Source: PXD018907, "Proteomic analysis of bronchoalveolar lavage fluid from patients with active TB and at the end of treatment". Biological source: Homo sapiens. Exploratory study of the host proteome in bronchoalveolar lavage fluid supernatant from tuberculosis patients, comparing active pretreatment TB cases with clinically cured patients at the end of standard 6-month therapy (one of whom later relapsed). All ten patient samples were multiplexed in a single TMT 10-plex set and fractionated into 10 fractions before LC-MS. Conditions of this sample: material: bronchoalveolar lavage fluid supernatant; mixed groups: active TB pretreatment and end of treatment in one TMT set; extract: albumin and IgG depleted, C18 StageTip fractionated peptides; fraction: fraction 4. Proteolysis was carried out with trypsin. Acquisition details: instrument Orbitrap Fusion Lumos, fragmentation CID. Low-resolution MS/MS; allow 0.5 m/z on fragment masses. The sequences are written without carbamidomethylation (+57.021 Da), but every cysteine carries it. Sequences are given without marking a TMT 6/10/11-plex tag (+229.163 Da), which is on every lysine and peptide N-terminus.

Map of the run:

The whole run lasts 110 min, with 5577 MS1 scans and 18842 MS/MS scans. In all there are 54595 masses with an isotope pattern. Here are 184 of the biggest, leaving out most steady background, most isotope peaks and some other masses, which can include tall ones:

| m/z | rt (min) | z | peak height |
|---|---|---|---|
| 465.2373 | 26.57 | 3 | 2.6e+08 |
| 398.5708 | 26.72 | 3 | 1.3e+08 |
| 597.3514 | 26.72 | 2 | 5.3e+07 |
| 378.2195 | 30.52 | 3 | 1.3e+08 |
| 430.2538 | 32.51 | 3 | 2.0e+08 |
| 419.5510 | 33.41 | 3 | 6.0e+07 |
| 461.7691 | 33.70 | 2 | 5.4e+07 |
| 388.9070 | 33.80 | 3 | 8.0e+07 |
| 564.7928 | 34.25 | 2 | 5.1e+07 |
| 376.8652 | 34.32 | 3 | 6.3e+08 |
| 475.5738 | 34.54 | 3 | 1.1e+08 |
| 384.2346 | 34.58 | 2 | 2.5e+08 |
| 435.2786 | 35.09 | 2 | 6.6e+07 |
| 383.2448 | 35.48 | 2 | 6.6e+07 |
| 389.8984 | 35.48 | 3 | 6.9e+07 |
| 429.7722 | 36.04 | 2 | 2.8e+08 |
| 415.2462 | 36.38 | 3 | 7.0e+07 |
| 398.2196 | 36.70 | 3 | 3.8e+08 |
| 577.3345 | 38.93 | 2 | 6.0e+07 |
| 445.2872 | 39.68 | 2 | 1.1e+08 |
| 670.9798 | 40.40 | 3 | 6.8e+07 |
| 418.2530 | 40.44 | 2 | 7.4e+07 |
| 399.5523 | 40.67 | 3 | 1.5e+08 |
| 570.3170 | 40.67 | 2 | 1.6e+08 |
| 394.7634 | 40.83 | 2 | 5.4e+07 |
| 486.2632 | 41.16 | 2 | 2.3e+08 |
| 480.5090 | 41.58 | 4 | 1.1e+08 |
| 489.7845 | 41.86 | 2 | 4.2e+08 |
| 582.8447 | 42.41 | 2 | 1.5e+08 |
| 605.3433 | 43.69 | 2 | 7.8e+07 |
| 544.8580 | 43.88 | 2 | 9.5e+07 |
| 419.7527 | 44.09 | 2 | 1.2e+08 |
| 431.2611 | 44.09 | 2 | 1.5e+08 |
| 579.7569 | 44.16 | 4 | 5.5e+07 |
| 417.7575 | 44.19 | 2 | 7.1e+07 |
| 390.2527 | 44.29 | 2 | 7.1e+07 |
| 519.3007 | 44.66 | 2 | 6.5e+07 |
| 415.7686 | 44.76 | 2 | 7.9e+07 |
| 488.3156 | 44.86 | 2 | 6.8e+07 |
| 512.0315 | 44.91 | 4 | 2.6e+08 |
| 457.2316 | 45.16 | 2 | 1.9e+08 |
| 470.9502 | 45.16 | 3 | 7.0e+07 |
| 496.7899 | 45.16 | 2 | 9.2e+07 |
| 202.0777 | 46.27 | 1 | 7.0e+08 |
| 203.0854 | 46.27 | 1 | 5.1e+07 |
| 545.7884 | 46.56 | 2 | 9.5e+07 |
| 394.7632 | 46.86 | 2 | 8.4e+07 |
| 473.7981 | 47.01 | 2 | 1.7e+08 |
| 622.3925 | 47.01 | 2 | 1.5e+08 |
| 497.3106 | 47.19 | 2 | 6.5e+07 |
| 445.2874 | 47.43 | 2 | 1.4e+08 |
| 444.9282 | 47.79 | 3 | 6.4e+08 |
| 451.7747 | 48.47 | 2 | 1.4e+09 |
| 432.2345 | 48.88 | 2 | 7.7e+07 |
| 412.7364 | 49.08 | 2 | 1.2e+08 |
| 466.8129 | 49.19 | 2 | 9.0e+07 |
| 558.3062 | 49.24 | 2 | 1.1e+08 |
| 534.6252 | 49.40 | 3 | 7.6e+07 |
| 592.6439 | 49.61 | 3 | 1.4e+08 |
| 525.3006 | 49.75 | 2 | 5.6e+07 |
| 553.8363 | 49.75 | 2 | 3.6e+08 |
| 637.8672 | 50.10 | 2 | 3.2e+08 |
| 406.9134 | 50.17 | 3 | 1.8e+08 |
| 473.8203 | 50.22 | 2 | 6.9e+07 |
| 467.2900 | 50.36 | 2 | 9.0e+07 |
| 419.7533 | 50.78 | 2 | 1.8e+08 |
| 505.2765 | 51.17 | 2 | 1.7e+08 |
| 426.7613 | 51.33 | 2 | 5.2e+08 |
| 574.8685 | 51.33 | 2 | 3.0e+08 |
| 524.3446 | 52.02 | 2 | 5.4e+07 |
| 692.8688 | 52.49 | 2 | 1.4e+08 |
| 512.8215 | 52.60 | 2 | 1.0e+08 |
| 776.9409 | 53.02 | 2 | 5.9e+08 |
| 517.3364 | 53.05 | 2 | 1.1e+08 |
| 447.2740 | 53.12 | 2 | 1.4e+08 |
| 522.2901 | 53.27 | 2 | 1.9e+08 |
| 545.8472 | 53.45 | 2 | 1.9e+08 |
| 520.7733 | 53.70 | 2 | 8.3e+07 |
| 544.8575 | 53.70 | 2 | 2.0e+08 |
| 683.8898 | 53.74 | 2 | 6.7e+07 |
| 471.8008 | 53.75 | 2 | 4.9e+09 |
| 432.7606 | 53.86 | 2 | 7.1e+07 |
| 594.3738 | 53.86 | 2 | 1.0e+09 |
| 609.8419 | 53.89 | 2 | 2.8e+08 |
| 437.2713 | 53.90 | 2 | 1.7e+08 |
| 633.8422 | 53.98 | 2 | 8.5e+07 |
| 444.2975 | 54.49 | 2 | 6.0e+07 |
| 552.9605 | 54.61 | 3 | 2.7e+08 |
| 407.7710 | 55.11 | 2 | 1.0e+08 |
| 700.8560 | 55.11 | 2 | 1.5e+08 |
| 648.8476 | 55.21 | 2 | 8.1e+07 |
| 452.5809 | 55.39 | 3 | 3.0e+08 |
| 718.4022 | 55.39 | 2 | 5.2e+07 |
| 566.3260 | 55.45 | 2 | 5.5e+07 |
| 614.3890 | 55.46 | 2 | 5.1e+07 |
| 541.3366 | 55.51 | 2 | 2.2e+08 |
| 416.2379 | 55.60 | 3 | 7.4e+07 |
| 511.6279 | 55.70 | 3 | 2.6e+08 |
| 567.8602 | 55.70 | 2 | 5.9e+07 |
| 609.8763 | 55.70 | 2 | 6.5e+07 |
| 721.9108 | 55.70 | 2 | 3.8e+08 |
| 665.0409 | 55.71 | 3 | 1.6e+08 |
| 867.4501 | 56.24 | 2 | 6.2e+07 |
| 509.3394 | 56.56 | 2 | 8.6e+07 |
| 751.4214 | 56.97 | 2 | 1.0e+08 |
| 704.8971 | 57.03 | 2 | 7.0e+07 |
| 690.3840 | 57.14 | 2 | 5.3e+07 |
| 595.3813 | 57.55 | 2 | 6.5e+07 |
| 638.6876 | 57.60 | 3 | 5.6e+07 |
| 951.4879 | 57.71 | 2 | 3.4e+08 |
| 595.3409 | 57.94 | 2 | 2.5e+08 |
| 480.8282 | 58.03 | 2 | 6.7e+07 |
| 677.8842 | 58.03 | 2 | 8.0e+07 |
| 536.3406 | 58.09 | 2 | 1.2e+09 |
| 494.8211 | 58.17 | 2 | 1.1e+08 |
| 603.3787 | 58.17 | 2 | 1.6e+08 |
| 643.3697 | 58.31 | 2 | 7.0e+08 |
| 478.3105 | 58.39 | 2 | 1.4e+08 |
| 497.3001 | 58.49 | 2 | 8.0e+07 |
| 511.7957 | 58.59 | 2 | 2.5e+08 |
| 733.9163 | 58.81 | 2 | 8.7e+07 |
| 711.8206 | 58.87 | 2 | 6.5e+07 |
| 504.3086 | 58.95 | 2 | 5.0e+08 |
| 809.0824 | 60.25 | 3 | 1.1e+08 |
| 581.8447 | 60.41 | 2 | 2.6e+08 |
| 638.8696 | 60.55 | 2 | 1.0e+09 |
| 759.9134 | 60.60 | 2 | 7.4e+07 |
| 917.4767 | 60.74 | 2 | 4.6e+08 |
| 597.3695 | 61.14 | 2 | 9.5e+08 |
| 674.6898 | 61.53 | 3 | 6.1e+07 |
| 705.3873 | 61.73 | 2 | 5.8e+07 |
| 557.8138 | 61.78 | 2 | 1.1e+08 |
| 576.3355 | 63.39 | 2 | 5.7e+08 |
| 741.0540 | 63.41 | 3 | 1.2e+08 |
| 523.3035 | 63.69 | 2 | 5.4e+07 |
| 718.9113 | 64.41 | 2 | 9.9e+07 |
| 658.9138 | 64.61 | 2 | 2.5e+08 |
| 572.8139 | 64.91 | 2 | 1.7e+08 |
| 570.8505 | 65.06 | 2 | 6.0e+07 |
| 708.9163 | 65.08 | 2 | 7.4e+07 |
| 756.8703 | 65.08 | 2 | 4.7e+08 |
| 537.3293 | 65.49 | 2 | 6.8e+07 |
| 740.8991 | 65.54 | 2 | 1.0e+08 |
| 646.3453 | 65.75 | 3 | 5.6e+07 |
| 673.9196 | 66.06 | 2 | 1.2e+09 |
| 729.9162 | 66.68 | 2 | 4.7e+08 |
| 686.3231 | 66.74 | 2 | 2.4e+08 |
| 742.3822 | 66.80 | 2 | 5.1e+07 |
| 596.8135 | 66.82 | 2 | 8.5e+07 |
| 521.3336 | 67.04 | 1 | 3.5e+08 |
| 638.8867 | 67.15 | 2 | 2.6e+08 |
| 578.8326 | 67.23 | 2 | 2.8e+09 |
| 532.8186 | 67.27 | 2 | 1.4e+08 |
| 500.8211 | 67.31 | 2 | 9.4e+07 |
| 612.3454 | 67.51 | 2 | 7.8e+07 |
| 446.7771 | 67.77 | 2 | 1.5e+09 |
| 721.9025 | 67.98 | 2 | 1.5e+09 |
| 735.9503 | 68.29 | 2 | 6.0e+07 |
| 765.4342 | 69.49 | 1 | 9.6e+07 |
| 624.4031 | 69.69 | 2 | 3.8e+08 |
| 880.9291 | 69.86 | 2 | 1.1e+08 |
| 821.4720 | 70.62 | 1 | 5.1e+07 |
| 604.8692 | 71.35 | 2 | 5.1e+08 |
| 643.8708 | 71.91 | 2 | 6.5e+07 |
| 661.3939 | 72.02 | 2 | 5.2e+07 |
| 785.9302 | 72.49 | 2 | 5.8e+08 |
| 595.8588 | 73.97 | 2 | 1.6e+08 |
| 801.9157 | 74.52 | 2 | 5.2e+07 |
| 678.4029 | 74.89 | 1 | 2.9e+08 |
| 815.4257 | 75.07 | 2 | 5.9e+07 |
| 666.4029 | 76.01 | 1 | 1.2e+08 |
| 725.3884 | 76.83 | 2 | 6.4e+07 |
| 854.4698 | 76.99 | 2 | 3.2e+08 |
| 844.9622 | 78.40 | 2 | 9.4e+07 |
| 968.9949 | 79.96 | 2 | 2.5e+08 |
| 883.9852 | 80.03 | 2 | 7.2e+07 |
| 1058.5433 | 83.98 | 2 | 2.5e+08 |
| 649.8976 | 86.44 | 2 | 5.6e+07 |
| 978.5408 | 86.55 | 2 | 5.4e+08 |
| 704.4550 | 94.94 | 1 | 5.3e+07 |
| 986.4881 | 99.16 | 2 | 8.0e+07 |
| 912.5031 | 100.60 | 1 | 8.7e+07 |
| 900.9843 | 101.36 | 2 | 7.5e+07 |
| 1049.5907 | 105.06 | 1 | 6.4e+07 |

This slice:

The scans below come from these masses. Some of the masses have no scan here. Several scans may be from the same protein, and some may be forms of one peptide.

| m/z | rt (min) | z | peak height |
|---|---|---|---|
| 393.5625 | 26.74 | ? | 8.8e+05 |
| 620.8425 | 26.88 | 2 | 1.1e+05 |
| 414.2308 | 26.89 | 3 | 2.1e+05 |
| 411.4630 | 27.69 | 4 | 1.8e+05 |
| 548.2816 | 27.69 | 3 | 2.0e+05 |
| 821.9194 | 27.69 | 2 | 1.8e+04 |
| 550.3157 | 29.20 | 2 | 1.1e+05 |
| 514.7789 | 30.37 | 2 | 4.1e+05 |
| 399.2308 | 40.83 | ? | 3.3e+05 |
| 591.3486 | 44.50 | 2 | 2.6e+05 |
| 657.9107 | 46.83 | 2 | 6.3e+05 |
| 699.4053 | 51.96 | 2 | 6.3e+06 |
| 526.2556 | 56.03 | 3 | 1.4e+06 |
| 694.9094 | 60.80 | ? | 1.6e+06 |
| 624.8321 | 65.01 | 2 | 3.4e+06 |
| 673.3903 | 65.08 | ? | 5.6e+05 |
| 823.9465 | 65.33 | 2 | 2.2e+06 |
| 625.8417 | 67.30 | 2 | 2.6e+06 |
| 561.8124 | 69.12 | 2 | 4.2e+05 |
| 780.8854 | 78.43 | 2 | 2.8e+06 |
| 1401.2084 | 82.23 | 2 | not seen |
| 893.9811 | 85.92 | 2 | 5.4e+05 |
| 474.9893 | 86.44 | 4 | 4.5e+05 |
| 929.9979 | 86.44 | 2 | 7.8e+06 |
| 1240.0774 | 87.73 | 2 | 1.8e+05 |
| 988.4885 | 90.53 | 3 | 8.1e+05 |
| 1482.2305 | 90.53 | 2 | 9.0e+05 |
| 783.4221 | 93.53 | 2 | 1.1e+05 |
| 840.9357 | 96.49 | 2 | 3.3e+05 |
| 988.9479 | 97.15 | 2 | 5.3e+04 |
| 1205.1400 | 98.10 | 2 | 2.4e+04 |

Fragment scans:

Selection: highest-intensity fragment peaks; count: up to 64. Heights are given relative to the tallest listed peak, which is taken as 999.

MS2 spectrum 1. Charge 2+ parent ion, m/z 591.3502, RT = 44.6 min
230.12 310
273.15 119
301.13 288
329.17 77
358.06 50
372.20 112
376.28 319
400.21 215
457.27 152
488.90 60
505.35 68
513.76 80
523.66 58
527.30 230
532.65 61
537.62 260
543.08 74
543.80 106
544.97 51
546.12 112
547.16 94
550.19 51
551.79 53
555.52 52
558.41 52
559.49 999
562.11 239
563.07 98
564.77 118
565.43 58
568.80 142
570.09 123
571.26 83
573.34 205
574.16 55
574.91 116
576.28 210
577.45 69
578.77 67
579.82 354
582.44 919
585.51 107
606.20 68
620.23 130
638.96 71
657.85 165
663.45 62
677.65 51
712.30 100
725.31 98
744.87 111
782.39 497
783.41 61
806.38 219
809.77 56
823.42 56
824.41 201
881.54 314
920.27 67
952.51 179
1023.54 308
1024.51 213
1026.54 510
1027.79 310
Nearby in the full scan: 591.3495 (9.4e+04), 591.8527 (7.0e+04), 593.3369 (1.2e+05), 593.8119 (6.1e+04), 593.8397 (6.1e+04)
Ranked matches:
  AVGYGEK, firm
Protein: Pro-cathepsin H (CTSH, P09668)
Matched peaks: 273.15 is a1, 301.13 is b1, 372.20 is a2, 376.28 is y1, 400.21 is b2, 457.27 is b3, 505.35 is y2, 582.44 is p-H2O++, 620.23 is b4, 725.31 is y4, 782.39 is y5, 783.41 is y5 M+1, 806.38 is b6, 881.54 is y6

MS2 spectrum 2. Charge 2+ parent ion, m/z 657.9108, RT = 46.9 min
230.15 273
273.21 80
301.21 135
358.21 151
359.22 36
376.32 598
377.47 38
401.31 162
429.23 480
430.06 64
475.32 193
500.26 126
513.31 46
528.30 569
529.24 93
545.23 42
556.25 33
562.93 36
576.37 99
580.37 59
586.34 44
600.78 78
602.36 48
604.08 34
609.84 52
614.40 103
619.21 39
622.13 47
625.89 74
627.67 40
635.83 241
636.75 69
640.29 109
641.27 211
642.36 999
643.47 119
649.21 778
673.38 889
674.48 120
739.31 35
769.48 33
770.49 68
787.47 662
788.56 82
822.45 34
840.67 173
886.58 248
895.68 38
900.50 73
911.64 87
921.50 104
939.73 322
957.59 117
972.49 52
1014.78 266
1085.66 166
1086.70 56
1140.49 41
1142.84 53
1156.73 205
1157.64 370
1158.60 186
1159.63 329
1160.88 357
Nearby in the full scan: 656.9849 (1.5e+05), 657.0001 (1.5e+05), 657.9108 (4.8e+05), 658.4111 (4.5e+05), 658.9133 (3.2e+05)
Ranked matches:
  AGAVNPTVK, firm
Protein: Dipeptidyl peptidase 4 (DPP4, P27487)
Matched peaks: 273.21 is a1, 301.21 is b1, 358.21 is b2, 376.32 is y1, 377.47 is y1 M+1, 401.31 is a3, 429.23 is b3, 430.06 is b3 M+1, 475.32 is y2, 528.30 is b4, 529.24 is b4 M+1, 576.37 is y3, 614.40 is a5, 642.36 is b5, 643.47 is b5 M+1, 649.21 is p-H2O++, 673.38 is y4, 674.48 is y4 M+1, 739.31 is b6, 769.48 is y5-H2O, 770.49 is y5-NH3, 787.47 is y5, 788.56 is y5 M+1, 822.45 is b7-H2O, 886.58 is y6, 921.50 is b8-H2O, 939.73 is b8, 957.59 is y7, 1014.78 is y8

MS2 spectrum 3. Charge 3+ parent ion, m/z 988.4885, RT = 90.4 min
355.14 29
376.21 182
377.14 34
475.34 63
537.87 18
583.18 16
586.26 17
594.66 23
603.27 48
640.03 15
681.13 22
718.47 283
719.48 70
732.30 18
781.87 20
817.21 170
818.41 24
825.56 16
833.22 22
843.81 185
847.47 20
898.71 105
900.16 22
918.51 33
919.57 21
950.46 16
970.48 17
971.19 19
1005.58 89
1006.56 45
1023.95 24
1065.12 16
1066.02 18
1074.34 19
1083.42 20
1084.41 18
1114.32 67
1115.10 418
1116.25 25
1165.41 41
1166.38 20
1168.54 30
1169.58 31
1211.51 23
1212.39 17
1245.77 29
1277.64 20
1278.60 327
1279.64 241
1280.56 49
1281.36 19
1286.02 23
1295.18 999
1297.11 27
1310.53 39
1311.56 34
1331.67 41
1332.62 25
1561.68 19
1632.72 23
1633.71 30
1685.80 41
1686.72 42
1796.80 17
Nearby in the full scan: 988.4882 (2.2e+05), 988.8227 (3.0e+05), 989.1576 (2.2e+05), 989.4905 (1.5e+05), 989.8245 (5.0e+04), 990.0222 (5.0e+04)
Ranked matches:
  SGAGTEDSACIPWAYYSTVDQVK, firm
Protein: Ceruloplasmin (CP, P00450)
Matched peaks: 376.21 is y1, 377.14 is y1 M+1, 475.34 is y2, 603.27 is b5, 718.47 is y4, 719.48 is y4 M+1, 732.30 is b6, 817.21 is b14++, 843.81 is y12++, 898.71 is b15++, 900.16 is y13++, 918.51 is y6, 919.57 is y6 M+1, 1005.58 is y7, 1023.95 is b17++, 1165.41 is b10, 1166.38 is b10 M+1, 1168.54 is y8, 1278.60 is b11, 1279.64 is b11 M+1, 1331.67 is y9, 1332.62 is y9 M+1, 1561.68 is b13, 1632.72 is b14, 1685.80 is y12, 1686.72 is y12 M+1

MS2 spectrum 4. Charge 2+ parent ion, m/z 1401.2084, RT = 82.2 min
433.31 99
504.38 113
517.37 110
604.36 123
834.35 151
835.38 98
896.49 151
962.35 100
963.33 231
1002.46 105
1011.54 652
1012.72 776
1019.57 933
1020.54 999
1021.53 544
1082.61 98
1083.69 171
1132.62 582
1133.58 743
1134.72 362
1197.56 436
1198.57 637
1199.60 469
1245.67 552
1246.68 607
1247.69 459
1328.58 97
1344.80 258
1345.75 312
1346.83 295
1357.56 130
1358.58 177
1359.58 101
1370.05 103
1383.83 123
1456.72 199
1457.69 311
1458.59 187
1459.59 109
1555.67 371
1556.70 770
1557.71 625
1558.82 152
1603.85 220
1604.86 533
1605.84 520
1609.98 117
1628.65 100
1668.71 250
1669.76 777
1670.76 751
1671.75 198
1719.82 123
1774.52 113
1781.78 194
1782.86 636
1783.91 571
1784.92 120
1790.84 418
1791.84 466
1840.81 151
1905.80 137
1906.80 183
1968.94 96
Ranked matches:
  SSLSYEDADCVVIIGGASNEAGK with an M+1 precursor, good
  SSLSYEDADCVVIIGGASN(deam)EAGK, speculative
The extra dalton could be deamidation or an isotope peak.
Protein: Macrophage mannose receptor 1 (MRC1, P22897)
Matched peaks (best match): 433.31 is y2, 504.38 is y3, 517.37 is b3, 604.36 is b4, 834.35 is y6, 835.38 is y6 M+1, 896.49 is b6, 1002.46 is y9-NH3, 1011.54 is b7, 1019.57 is y9, 1082.61 is b8, 1132.62 is y10, 1197.56 is b9, 1245.67 is y11, 1344.80 is y12, 1357.56 is b10, 1456.72 is b11, 1555.67 is b12, 1603.85 is y14, 1668.71 is b13, 1781.78 is b14

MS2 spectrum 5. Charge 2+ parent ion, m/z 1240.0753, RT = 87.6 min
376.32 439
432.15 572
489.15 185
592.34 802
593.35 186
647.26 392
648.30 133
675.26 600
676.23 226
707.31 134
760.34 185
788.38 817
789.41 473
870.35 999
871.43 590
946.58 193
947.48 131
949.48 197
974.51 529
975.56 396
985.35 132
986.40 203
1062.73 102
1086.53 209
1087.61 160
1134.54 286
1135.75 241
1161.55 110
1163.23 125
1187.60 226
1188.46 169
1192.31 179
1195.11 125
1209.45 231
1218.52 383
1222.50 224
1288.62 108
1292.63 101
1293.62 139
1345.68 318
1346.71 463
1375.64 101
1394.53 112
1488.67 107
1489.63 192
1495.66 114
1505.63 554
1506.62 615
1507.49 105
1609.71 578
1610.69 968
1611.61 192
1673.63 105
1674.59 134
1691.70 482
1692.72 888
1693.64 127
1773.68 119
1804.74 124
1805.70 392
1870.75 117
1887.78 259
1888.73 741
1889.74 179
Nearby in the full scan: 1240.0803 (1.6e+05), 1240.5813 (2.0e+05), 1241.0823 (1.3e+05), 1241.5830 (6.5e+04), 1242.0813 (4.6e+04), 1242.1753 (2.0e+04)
Ranked matches:
  SDGWLWCGTTTDYDTDK, firm
Protein: Macrophage mannose receptor 1 (MRC1, P22897)
Matched peaks: 376.32 is y1, 432.15 is b2, 489.15 is b3, 592.34 is y3, 593.35 is y3 M+1, 675.26 is b4, 676.23 is b4 M+1, 707.31 is y4, 760.34 is a5, 788.38 is b5, 789.41 is b5 M+1, 870.35 is y5, 871.43 is y5 M+1, 974.51 is b6, 975.56 is b6 M+1, 985.35 is y6, 1086.53 is y7, 1087.61 is y7 M+1, 1134.54 is b7, 1187.60 is y8, 1188.46 is y8 M+1, 1288.62 is y9, 1292.63 is b9, 1345.68 is y10, 1375.64 is b10-H2O, 1488.67 is y11-NH3, 1505.63 is y11, 1506.62 is y11 M+1, 1609.71 is b12, 1673.63 is y12-H2O, 1691.70 is y12, 1804.74 is y13, 1887.78 is b14

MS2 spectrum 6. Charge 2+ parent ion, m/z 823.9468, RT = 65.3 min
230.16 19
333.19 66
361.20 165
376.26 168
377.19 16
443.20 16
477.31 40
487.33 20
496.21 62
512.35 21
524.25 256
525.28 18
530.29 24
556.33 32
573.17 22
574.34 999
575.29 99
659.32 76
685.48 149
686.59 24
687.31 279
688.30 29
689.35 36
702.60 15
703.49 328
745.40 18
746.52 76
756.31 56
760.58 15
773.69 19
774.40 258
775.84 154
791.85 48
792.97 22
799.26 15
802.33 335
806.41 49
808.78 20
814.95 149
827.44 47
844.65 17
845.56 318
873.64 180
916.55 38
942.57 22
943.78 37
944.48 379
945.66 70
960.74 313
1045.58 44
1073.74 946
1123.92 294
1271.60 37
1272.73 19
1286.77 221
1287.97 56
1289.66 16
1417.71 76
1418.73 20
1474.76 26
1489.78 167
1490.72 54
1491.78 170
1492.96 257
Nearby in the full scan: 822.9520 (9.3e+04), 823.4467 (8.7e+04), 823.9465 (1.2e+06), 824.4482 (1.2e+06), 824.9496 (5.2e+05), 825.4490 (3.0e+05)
Ranked matches:
  MYYSAVEPTK, firm
Protein: Ceruloplasmin (CP, P00450)
Matched peaks: 333.19 is a1, 361.20 is b1, 376.26 is y1, 377.19 is y1 M+1, 477.31 is y2, 496.21 is a2, 524.25 is b2, 525.28 is b2 M+1, 556.33 is y3-H2O, 574.34 is y3, 575.29 is y3 M+1, 659.32 is a3, 685.48 is y4-H2O, 686.59 is y4-H2O M+1, 687.31 is b3, 688.30 is b3 M+1, 703.49 is y4, 746.52 is a4, 756.31 is b4-H2O, 774.40 is b4, 802.33 is y5, 814.95 is p-H2O++, 827.44 is b5-H2O, 845.56 is b5, 873.64 is y6, 916.55 is a6, 942.57 is y7-H2O, 944.48 is b6, 945.66 is b6 M+1, 960.74 is y7, 1045.58 is a7, 1073.74 is b7, 1123.92 is y8, 1271.60 is b9, 1272.73 is b9 M+1, 1286.77 is y9, 1287.97 is y9 M+1

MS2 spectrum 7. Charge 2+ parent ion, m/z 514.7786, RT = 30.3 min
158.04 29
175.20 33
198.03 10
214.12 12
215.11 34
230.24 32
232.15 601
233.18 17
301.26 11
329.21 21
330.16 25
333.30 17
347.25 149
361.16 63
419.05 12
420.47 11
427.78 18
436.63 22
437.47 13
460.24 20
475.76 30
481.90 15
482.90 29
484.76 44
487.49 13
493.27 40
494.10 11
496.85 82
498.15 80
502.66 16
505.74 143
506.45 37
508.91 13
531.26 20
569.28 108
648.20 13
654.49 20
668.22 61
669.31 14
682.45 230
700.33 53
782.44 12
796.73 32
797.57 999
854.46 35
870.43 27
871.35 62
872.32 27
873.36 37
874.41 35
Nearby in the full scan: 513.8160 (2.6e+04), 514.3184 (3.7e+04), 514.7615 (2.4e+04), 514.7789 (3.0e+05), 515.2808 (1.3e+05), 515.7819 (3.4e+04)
Ranked matches:
  MHAIN(deam)GR, firm
Protein: Ceruloplasmin (CP, P00450)
Matched peaks: 158.04 is y1-NH3, 175.20 is y1, 215.11 is y2-NH3, 232.15 is y2, 329.21 is y3-H2O, 330.16 is y3-NH3, 347.25 is y3, 361.16 is b1, 498.15 is b2, 505.74 is p-H2O++, 569.28 is b3, 668.22 is y6, 669.31 is y6 M+1, 682.45 is b4, 797.57 is b5, 854.46 is b6

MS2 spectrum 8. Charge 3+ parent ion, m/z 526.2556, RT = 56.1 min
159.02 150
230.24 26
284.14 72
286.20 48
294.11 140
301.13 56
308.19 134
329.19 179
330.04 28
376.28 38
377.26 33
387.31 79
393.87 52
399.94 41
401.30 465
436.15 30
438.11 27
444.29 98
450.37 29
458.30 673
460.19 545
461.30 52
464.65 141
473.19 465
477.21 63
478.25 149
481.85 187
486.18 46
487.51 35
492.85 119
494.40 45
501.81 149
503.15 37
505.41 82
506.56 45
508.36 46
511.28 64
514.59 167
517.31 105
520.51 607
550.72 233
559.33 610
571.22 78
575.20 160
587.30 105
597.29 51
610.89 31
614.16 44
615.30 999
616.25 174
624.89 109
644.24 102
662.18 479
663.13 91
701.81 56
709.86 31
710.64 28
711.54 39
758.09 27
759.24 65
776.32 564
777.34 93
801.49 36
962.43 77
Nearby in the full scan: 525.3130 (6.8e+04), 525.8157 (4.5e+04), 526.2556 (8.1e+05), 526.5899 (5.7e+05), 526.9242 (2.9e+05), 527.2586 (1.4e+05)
Ranked matches:
  FTHWNSDMPGR, firm
Protein: Macrophage mannose receptor 1 (MRC1, P22897)
Matched peaks: 159.02 is imm. W, 308.19 is b3++, 329.19 is y3, 401.30 is b4++, 458.30 is b5++, 460.19 is y4, 461.30 is y4 M+1, 478.25 is b2, 481.85 is y8++, 492.85 is b6-H2O++, 501.81 is b6++, 520.51 is p-H2O+++, 559.33 is b7++, 575.20 is y5, 587.30 is a3, 597.29 is b3-H2O, 615.30 is b3, 616.25 is b3 M+1, 624.89 is b8++, 644.24 is y6-H2O, 662.18 is y6, 663.13 is y6 M+1, 701.81 is b10++, 759.24 is y7-NH3, 776.32 is y7, 777.34 is y7 M+1, 801.49 is b4, 962.43 is y8

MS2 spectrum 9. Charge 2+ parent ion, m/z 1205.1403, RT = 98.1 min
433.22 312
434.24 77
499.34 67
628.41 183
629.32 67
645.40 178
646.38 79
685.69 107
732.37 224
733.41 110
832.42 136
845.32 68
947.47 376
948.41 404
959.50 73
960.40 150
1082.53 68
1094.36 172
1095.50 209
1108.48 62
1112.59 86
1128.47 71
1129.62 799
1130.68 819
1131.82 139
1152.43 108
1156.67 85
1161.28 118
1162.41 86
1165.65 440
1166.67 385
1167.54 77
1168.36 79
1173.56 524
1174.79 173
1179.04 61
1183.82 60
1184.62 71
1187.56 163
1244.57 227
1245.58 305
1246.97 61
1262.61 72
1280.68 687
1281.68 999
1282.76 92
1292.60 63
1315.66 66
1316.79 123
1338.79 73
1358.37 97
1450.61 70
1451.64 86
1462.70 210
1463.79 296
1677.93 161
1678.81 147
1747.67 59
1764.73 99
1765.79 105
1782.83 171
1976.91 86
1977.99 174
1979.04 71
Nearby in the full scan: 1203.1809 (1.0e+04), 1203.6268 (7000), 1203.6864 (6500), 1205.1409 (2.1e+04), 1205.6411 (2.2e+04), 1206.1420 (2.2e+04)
Ranked matches:
  VVAEGFDFAN(deam)GINISPDGK, firm
Protein: Serum paraoxonase/arylesterase 1 (PON1, P27169)
Matched peaks: 433.22 is y2, 434.24 is y2 M+1, 499.34 is b3, 628.41 is b4, 629.32 is b4 M+1, 645.40 is y4, 646.38 is y4 M+1, 732.37 is y5, 733.41 is y5 M+1, 832.42 is b6, 845.32 is y6, 947.47 is b7, 959.50 is y7, 1094.36 is b8, 1112.59 is y9-NH3, 1129.62 is y9, 1165.65 is b9, 1166.67 is b9 M+1, 1244.57 is y10, 1262.61 is b10-H2O, 1280.68 is b10, 1315.66 is y11, 1450.61 is b12, 1462.70 is y12, 1677.93 is b14, 1678.81 is b14 M+1, 1747.67 is b15-NH3, 1764.73 is b15, 1765.79 is b15 M+1, 1976.91 is b17

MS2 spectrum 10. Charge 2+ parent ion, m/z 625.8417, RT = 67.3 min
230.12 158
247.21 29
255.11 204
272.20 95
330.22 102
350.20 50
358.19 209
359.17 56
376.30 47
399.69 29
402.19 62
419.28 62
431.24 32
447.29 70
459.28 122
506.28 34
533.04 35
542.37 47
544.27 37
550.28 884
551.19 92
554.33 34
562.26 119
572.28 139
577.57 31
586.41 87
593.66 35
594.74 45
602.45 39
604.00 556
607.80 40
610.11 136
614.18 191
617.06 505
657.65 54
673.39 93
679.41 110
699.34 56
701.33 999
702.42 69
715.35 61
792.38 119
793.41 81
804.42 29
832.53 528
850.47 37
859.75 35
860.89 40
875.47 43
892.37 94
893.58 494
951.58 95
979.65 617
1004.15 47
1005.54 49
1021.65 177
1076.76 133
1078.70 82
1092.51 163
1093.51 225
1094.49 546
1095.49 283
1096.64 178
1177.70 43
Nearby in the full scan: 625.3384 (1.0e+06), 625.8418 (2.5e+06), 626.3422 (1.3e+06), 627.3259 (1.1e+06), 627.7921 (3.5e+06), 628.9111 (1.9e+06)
Ranked matches:
  QTLEMFPR, firm
Protein: Ceruloplasmin (CP, P00450)
Matched peaks: 255.11 is y2-NH3, 272.20 is y2, 330.22 is a1, 358.19 is b1, 359.17 is b1 M+1, 402.19 is y3-NH3, 419.28 is y3, 431.24 is a2, 447.29 is y7++, 459.28 is b2, 544.27 is a3, 550.28 is y4, 551.19 is y4 M+1, 554.33 is b3-H2O, 572.28 is b3, 617.06 is p-H2O++, 673.39 is a4, 679.41 is y5, 701.33 is b4, 702.42 is b4 M+1, 792.38 is y6, 804.42 is a5, 832.53 is b5, 875.47 is y7-H2O, 893.58 is y7, 951.58 is a6, 979.65 is b6, 1076.76 is b7

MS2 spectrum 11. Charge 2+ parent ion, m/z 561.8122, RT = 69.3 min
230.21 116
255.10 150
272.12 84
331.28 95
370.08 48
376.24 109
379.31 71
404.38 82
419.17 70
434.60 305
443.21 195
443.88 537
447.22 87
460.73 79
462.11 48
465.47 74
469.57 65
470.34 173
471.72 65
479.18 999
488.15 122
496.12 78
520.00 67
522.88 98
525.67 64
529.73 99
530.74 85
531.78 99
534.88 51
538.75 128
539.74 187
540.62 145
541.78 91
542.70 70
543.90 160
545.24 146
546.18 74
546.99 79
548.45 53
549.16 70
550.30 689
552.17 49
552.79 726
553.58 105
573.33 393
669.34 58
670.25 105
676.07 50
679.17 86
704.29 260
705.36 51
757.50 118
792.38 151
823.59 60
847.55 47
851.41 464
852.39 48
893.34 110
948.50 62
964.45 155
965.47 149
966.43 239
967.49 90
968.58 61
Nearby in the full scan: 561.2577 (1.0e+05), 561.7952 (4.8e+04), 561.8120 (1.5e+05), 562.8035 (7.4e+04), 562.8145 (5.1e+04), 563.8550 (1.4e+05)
Against scan 10, the neutral mass is about 128.06 Da lighter. Recurring here: that scan's y2, y3, y4, y5 and y6. Shifted by that mass: scan 10's b2 to 331.28 (b1 here), b4 to 573.33 (b3 here), b5 to 704.29 (b4 here), b6 to 851.41 (b5 here), b7 to 948.50 (b6 here).
Ranked matches:
  TLEMFPR, firm
Protein: Ceruloplasmin (CP, P00450)
Matched peaks: 255.10 is y2-NH3, 272.12 is y2, 331.28 is b1, 419.17 is y3, 545.24 is a3, 550.30 is y4, 552.79 is p-H2O++, 573.33 is b3, 679.17 is y5, 704.29 is b4, 705.36 is b4 M+1, 792.38 is y6, 851.41 is b5, 852.39 is b5 M+1, 948.50 is b6

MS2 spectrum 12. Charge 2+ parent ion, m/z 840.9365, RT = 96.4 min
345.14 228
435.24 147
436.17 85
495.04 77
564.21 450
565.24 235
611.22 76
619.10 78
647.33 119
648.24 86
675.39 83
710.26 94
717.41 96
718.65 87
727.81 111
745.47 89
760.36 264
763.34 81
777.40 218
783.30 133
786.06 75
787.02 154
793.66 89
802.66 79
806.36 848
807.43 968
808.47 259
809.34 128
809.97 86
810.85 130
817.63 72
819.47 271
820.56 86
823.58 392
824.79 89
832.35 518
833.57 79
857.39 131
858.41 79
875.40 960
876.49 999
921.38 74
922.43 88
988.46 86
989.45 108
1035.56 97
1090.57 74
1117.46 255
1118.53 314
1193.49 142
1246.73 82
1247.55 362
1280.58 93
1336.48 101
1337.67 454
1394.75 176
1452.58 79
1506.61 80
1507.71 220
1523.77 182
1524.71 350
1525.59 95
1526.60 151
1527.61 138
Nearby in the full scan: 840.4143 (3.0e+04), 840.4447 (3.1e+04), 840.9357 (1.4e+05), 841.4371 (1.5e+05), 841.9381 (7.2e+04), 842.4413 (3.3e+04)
Ranked matches:
  N(deam)GSGTLDLEEFLR, tentative
Protein: Calcyphosin (CAPS, Q13938), if the peptide is right
Matched peaks: 345.14 is b1, 435.24 is y3, 564.21 is y4, 647.33 is b5, 675.39 is y5-H2O, 760.36 is b6, 806.36 is y6, 832.35 is p-H2O++, 857.39 is b7-H2O, 875.40 is b7, 921.38 is y7, 988.46 is b8, 1117.46 is b9, 1118.53 is y9-NH3, 1336.48 is y12, 1506.61 is b12

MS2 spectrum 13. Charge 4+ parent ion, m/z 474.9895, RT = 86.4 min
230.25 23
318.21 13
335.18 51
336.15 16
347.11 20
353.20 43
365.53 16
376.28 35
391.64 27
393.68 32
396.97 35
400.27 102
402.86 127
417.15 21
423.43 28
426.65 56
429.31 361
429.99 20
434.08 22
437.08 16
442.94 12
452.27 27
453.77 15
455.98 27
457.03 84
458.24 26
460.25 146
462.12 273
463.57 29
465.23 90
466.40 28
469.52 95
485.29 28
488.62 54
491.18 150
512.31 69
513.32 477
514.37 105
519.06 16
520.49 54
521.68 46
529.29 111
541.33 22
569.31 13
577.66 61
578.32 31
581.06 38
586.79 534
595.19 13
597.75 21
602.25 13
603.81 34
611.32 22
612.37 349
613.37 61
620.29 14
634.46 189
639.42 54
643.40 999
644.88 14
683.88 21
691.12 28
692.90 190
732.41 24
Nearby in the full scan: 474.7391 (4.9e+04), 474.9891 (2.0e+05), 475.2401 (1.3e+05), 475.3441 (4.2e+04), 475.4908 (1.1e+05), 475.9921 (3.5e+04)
Ranked matches:
  LGLVLDQAEAEGVCR with a calcium ion in place of two protons (+37.947 Da) (unlocalised), good
Protein: Calcyphosin (CAPS, Q13938)
Matched peaks: 335.18 is y2, 400.27 is b2, 417.15 is y3-NH3, 429.31 is y7++, 465.23 is y8++, 491.18 is y4, 513.32 is b3, 514.37 is b3 M+1, 529.29 is y9++, 586.79 is y10++, 603.81 is b9++, 612.37 is b4, 613.37 is b4 M+1, 634.46 is y11-H2O++, 643.40 is y11++, 692.90 is y12++

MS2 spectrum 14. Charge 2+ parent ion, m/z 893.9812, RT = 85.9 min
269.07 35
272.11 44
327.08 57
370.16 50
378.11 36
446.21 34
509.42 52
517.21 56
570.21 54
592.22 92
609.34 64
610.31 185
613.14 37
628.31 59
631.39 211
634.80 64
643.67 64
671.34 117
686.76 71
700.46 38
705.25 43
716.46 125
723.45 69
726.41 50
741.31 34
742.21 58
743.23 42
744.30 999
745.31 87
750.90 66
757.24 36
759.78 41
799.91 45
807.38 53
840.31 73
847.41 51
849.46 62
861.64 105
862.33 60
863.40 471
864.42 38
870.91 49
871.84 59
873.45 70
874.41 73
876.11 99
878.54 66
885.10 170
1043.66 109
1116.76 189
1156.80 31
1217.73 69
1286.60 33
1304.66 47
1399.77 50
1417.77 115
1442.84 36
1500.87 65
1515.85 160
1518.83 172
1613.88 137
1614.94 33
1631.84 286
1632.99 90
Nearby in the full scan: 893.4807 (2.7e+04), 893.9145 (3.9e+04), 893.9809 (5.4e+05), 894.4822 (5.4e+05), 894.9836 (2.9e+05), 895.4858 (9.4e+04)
Ranked matches:
  DTANLFPQTSLTLH, firm
Protein: Ceruloplasmin (CP, P00450)
Matched peaks: 269.07 is y2, 370.16 is y3, 446.21 is b2, 517.21 is b3, 570.21 is y5, 631.39 is b4, 671.34 is y6, 716.46 is a5, 726.41 is b5-H2O, 744.30 is b5, 745.31 is b5 M+1, 863.40 is a6, 873.45 is b6-H2O, 874.41 is b6-NH3, 878.54 is y8-H2O, 885.10 is p-H2O++, 1043.66 is y9, 1116.76 is b8, 1156.80 is y10, 1217.73 is b9, 1286.60 is b10-H2O, 1304.66 is b10, 1399.77 is b11-H2O, 1417.77 is b11, 1442.84 is y13, 1500.87 is b12-H2O, 1518.83 is b12, 1613.88 is b13-H2O, 1631.84 is b13, 1632.99 is b13 M+1

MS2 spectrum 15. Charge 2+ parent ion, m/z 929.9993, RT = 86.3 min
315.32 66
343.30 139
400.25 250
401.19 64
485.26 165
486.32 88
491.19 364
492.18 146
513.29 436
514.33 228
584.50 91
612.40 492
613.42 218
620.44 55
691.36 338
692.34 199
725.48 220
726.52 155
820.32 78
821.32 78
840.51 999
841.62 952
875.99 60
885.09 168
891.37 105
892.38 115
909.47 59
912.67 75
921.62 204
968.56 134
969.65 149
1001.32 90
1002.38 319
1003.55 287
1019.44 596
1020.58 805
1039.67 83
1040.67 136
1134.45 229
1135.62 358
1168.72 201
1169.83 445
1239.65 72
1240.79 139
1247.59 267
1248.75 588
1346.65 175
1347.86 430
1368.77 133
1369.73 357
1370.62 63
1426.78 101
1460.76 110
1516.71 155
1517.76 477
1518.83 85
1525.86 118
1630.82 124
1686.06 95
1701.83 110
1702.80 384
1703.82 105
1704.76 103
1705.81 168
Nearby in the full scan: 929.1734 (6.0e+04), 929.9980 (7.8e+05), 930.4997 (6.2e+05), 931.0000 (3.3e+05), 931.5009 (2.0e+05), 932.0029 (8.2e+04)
Compared with scan 13, this peptide measures about 37.94 Da lighter. The peaks in common include that scan's b2, b3, b4 and y4.
Ranked matches:
  LGLVLDQAEAEGVCR, firm
Protein: Calcyphosin (CAPS, Q13938)
Matched peaks: 315.32 is a1, 343.30 is b1, 400.25 is b2, 401.19 is b2 M+1, 485.26 is a3, 491.19 is y4, 492.18 is y4 M+1, 513.29 is b3, 584.50 is a4, 612.40 is b4, 613.42 is b4 M+1, 620.44 is y5, 691.36 is y6, 692.34 is y6 M+1, 725.48 is b5, 820.32 is y7, 840.51 is b6, 891.37 is y8, 968.56 is b7, 1001.32 is y9-H2O, 1002.38 is y9-NH3, 1019.44 is y9, 1039.67 is b8, 1134.45 is y10, 1168.72 is b9, 1239.65 is b10, 1247.59 is y11, 1346.65 is y12, 1368.77 is b11, 1516.71 is y14

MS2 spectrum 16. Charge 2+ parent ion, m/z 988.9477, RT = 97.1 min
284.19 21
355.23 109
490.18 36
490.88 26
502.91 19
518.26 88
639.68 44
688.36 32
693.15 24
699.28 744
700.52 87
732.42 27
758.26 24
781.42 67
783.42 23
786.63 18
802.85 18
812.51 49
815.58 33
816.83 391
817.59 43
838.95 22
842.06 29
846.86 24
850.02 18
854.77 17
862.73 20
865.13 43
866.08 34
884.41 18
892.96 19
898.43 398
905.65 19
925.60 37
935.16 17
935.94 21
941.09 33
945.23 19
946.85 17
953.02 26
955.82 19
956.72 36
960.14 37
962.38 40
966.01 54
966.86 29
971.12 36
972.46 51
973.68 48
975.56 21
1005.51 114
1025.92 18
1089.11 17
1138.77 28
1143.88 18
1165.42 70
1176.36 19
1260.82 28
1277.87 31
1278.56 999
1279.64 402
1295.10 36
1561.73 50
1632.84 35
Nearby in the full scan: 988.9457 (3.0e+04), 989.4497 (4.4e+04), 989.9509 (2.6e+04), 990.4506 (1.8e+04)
Against scan 3, this peptide measures about 986.56 Da lighter. Shared peaks include scan 3's b6, b10, b11, b13 and b14. Moved by the same mass: that scan's y12 to 699.28 (y5 here).
Ranked matches:
  SGAGTEDSACIPWAYY, good
Protein: Ceruloplasmin (CP, P00450)
Matched peaks: 699.28 is y5, 732.42 is b6, 812.51 is y6, 972.46 is y7, 1005.51 is b9, 1165.42 is b10, 1278.56 is b11, 1279.64 is b11 M+1, 1561.73 is b13, 1632.84 is b14

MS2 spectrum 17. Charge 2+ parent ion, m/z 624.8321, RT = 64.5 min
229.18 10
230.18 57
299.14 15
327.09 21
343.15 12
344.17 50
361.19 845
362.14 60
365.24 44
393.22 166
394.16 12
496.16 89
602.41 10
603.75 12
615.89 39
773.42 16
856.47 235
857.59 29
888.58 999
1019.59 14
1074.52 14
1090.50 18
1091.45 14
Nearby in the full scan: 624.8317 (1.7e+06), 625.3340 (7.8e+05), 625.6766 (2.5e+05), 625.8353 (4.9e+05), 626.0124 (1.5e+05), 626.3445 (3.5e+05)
Ranked matches:
  YPPSVDWR, firm
Protein: Pro-cathepsin H (CTSH, P09668)
Matched peaks: 343.15 is y2-H2O, 344.17 is y2-NH3, 361.19 is y2, 362.14 is y2 M+1, 365.24 is a1, 393.22 is b1, 394.16 is b1 M+1, 615.89 is p-H2O++, 773.42 is b5, 856.47 is y7, 857.59 is y7 M+1, 888.58 is b6, 1074.52 is b7

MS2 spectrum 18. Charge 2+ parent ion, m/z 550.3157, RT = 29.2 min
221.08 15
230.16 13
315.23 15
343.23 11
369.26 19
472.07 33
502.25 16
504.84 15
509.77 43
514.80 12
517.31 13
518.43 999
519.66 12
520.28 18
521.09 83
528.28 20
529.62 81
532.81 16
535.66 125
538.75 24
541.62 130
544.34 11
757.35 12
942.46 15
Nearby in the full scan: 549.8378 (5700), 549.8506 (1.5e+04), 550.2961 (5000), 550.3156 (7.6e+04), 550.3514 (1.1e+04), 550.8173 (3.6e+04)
Ranked matches:
  IM(ox)HAINR, tentative
Protein: Dipeptidyl peptidase 4 (DPP4, P27487), if the peptide is right
Matched peaks: 472.07 is b2-H2O, 541.62 is p-H2O++

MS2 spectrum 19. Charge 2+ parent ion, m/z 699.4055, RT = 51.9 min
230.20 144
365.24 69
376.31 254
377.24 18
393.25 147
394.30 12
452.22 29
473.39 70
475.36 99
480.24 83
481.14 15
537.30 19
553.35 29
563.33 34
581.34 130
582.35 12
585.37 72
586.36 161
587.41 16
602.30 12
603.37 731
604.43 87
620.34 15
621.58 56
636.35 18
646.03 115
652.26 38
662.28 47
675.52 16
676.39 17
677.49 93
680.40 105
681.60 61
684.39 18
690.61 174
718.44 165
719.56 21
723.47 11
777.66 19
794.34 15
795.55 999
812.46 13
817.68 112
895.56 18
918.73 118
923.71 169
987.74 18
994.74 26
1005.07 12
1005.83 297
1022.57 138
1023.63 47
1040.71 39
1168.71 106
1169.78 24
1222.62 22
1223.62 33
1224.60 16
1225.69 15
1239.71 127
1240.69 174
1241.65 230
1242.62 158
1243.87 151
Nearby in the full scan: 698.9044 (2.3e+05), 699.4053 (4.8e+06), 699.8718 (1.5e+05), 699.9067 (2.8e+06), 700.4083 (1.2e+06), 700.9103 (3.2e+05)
Against scan 3, this peptide measures about 1565.65 Da lighter. Recurring here: that scan's y1, y2, y4 and y6.
Ranked matches:
  YSTVDQVK, firm
Protein: Ceruloplasmin (CP, P00450)
Matched peaks: 365.24 is a1, 376.31 is y1, 377.24 is y1 M+1, 393.25 is b1, 394.30 is b1 M+1, 452.22 is a2, 475.36 is y2, 480.24 is b2, 481.14 is b2 M+1, 553.35 is a3, 563.33 is b3-H2O, 581.34 is b3, 582.35 is b3 M+1, 585.37 is y3-H2O, 586.36 is y3-NH3, 587.41 is y3-NH3 M+1, 603.37 is y3, 604.43 is y3 M+1, 662.28 is b4-H2O, 680.40 is b4, 681.60 is b4 M+1, 690.61 is p-H2O++, 718.44 is y4, 719.56 is y4 M+1, 795.55 is b5, 817.68 is y5, 918.73 is y6, 1022.57 is b7, 1023.63 is b7 M+1

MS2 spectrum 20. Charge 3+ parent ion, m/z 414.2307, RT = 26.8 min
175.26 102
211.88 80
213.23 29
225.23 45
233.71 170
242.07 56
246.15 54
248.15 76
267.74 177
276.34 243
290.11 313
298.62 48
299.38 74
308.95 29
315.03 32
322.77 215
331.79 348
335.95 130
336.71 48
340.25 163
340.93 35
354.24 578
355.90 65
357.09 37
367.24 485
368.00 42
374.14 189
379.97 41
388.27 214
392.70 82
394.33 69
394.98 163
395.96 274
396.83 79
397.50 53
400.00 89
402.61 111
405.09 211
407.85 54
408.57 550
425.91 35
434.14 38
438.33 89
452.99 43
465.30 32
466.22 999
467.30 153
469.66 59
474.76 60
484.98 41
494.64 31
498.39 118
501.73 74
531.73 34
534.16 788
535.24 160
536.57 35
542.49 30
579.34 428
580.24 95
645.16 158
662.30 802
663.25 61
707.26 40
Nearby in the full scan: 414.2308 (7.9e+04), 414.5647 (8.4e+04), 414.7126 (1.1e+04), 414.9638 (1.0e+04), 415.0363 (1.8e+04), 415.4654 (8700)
Ranked matches:
  HVLQCQAR, firm
Protein: Intercellular adhesion molecule 3 (ICAM3, P32942)
Matched peaks: 233.71 is b2++, 246.15 is y2, 267.74 is y4++, 290.11 is b3++, 331.79 is y5++, 354.24 is b4++, 367.24 is b1, 374.14 is y3, 388.27 is y6++, 408.57 is p-H2O+++, 466.22 is b2, 467.30 is b2 M+1, 498.39 is b6++, 534.16 is y4, 535.24 is y4 M+1, 579.34 is b3, 580.24 is b3 M+1, 662.30 is y5, 663.25 is y5 M+1

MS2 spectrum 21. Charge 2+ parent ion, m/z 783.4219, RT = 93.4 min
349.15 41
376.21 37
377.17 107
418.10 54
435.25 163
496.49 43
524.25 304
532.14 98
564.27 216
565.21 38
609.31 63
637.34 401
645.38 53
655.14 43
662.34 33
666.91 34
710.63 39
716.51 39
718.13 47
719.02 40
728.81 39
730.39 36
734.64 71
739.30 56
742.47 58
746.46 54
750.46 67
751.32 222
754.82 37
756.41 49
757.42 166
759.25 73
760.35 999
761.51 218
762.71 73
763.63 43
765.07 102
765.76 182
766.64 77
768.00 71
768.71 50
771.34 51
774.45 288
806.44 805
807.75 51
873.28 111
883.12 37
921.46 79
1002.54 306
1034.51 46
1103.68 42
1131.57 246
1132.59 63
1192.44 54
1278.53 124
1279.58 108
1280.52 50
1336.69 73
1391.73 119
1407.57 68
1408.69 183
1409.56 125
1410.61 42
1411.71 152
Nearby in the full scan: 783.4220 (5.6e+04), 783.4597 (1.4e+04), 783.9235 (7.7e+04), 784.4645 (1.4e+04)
Ranked matches:
  GSGTLDLEEFLR, firm
Protein: Calcyphosin (CAPS, Q13938)
Matched peaks: 435.25 is y3, 532.14 is b4, 564.27 is y4, 565.21 is y4 M+1, 645.38 is b5, 742.47 is b6-H2O, 760.35 is b6, 761.51 is b6 M+1, 774.45 is p-H2O++, 806.44 is y6, 921.46 is y7, 1002.54 is b8, 1034.51 is y8, 1131.57 is b9, 1132.59 is b9 M+1, 1278.53 is b10, 1279.58 is y11, 1280.52 is y11 M+1, 1391.73 is b11

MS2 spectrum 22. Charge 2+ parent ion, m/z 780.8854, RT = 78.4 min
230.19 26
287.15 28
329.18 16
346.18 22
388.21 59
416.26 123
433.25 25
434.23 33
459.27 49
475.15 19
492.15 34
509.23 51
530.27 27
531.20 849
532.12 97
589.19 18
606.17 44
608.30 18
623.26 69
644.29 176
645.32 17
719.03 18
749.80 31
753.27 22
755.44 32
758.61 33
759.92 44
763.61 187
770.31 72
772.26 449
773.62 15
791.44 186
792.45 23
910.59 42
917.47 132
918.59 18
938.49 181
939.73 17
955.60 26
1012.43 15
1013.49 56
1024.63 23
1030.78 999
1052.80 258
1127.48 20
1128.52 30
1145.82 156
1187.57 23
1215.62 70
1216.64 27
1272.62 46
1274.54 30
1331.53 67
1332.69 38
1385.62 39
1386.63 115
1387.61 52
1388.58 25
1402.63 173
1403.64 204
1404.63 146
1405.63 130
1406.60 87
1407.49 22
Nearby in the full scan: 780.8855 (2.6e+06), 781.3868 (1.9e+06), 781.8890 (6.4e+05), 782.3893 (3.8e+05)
Ranked matches:
  GEDLFFNYGNR, firm
Protein: Macrophage mannose receptor 1 (MRC1, P22897)
Matched peaks: 287.15 is b1, 346.18 is y3, 388.21 is a2, 416.26 is b2, 459.27 is y7++, 492.15 is y4-NH3, 509.23 is y4, 531.20 is b3, 532.12 is b3 M+1, 606.17 is y5-NH3, 623.26 is y5, 644.29 is b4, 645.32 is b4 M+1, 753.27 is y6-NH3, 770.31 is y6, 772.26 is p-H2O++, 791.44 is b5, 792.45 is b5 M+1, 910.59 is a6, 917.47 is y7, 918.59 is y7 M+1, 938.49 is b6, 1013.49 is y8-NH3, 1024.63 is a7, 1030.78 is y8, 1052.80 is b7, 1127.48 is y9-H2O, 1128.52 is y9-NH3, 1145.82 is y9, 1187.57 is a8, 1215.62 is b8, 1216.64 is b8 M+1, 1272.62 is b9, 1274.54 is y10, 1386.63 is b10, 1387.61 is b10 M+1

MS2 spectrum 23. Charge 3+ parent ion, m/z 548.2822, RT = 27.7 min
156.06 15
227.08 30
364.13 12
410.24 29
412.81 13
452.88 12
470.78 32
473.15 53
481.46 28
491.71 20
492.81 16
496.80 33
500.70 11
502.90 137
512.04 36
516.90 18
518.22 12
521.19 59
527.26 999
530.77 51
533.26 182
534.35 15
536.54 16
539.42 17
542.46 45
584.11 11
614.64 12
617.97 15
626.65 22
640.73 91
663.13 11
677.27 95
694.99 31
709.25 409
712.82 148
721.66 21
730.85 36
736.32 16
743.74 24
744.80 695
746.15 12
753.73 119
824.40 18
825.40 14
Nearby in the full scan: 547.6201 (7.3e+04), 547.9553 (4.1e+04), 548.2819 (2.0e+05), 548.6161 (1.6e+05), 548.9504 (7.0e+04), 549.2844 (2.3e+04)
Ranked matches:
  NM(ox)ATRPYSIHAH, firm
Protein: Ceruloplasmin (CP, P00450)
Matched peaks: 227.08 is y2, 410.24 is b5++, 542.46 is p-H2O+++, 640.73 is b9++, 709.25 is b10++, 744.80 is b11++

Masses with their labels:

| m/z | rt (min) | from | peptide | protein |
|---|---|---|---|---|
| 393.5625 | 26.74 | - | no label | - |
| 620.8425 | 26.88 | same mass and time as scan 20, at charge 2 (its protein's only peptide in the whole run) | HVLQCQAR | ICAM3 (rests on one peptide) |
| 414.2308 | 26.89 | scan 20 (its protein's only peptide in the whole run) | HVLQCQAR | ICAM3 (rests on one peptide) |
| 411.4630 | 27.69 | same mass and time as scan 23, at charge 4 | NM(ox)ATRPYSIHAH | CP |
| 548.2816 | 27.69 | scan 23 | NM(ox)ATRPYSIHAH | CP |
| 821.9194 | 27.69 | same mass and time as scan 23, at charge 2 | NM(ox)ATRPYSIHAH | CP |
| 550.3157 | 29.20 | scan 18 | IM(ox)HAINR (uncertain) | DPP4, if the peptide is right |
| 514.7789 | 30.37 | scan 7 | MHAIN(deam)GR | CP |
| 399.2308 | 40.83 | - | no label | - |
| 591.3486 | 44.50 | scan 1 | AVGYGEK | CTSH |
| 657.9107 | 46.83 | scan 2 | AGAVNPTVK | DPP4 |
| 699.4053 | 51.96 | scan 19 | YSTVDQVK | CP |
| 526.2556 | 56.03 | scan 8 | FTHWNSDMPGR | MRC1 |
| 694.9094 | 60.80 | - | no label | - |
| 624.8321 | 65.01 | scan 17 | YPPSVDWR | CTSH |
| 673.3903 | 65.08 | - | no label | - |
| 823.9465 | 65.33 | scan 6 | MYYSAVEPTK | CP |
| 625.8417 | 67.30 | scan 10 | QTLEMFPR | CP |
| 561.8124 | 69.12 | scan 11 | TLEMFPR | CP |
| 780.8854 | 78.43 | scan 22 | GEDLFFNYGNR | MRC1 |
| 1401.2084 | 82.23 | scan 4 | SSLSYEDADCVVIIGGASNEAGK with an M+1 precursor | MRC1 |
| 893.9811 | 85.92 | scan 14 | DTANLFPQTSLTLH | CP |
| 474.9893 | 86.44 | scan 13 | LGLVLDQAEAEGVCR and a calcium ion in place of two protons (+37.947 Da), position not fixed by the fragments | CAPS |
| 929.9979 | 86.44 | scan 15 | LGLVLDQAEAEGVCR | CAPS |
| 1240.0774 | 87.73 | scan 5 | SDGWLWCGTTTDYDTDK | MRC1 |
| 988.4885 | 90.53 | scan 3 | SGAGTEDSACIPWAYYSTVDQVK | CP |
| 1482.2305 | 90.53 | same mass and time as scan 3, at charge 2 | SGAGTEDSACIPWAYYSTVDQVK | CP |
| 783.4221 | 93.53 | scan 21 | GSGTLDLEEFLR | CAPS |
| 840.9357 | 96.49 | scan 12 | N(deam)GSGTLDLEEFLR (only a guess) | CAPS, if the peptide is right |
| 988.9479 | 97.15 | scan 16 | SGAGTEDSACIPWAYY | CP |
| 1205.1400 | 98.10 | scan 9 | VVAEGFDFAN(deam)GINISPDGK | PON1 |

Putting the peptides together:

- Scans 1 and 17: 2 peptides of Pro-cathepsin H (CTSH, P09668). These scans cover residues 116-123 and 285-291 of its 335 residues.
- Scans 3, 6, 7, 10, 11, 14, 16, 19 and 23: 9 peptides of Ceruloplasmin (CP, P00450). These scans cover residues 538-547, 673-686, 826-837, 865-887, 958-964 and 1024-1031 of its 1065 residues.
- Scans 4, 5, 8 and 22: 4 peptides of Macrophage mannose receptor 1 (MRC1, P22897). These scans cover residues 112-122, 188-204, 586-596 and 1043-1065 of its 1456 residues.
- Scans 13, 15 and 21: 2 peptides of Calcyphosin (CAPS, Q13938). These scans cover residues 139-153 and 159-170 of its 275 residues. Scan 12 may belong here too.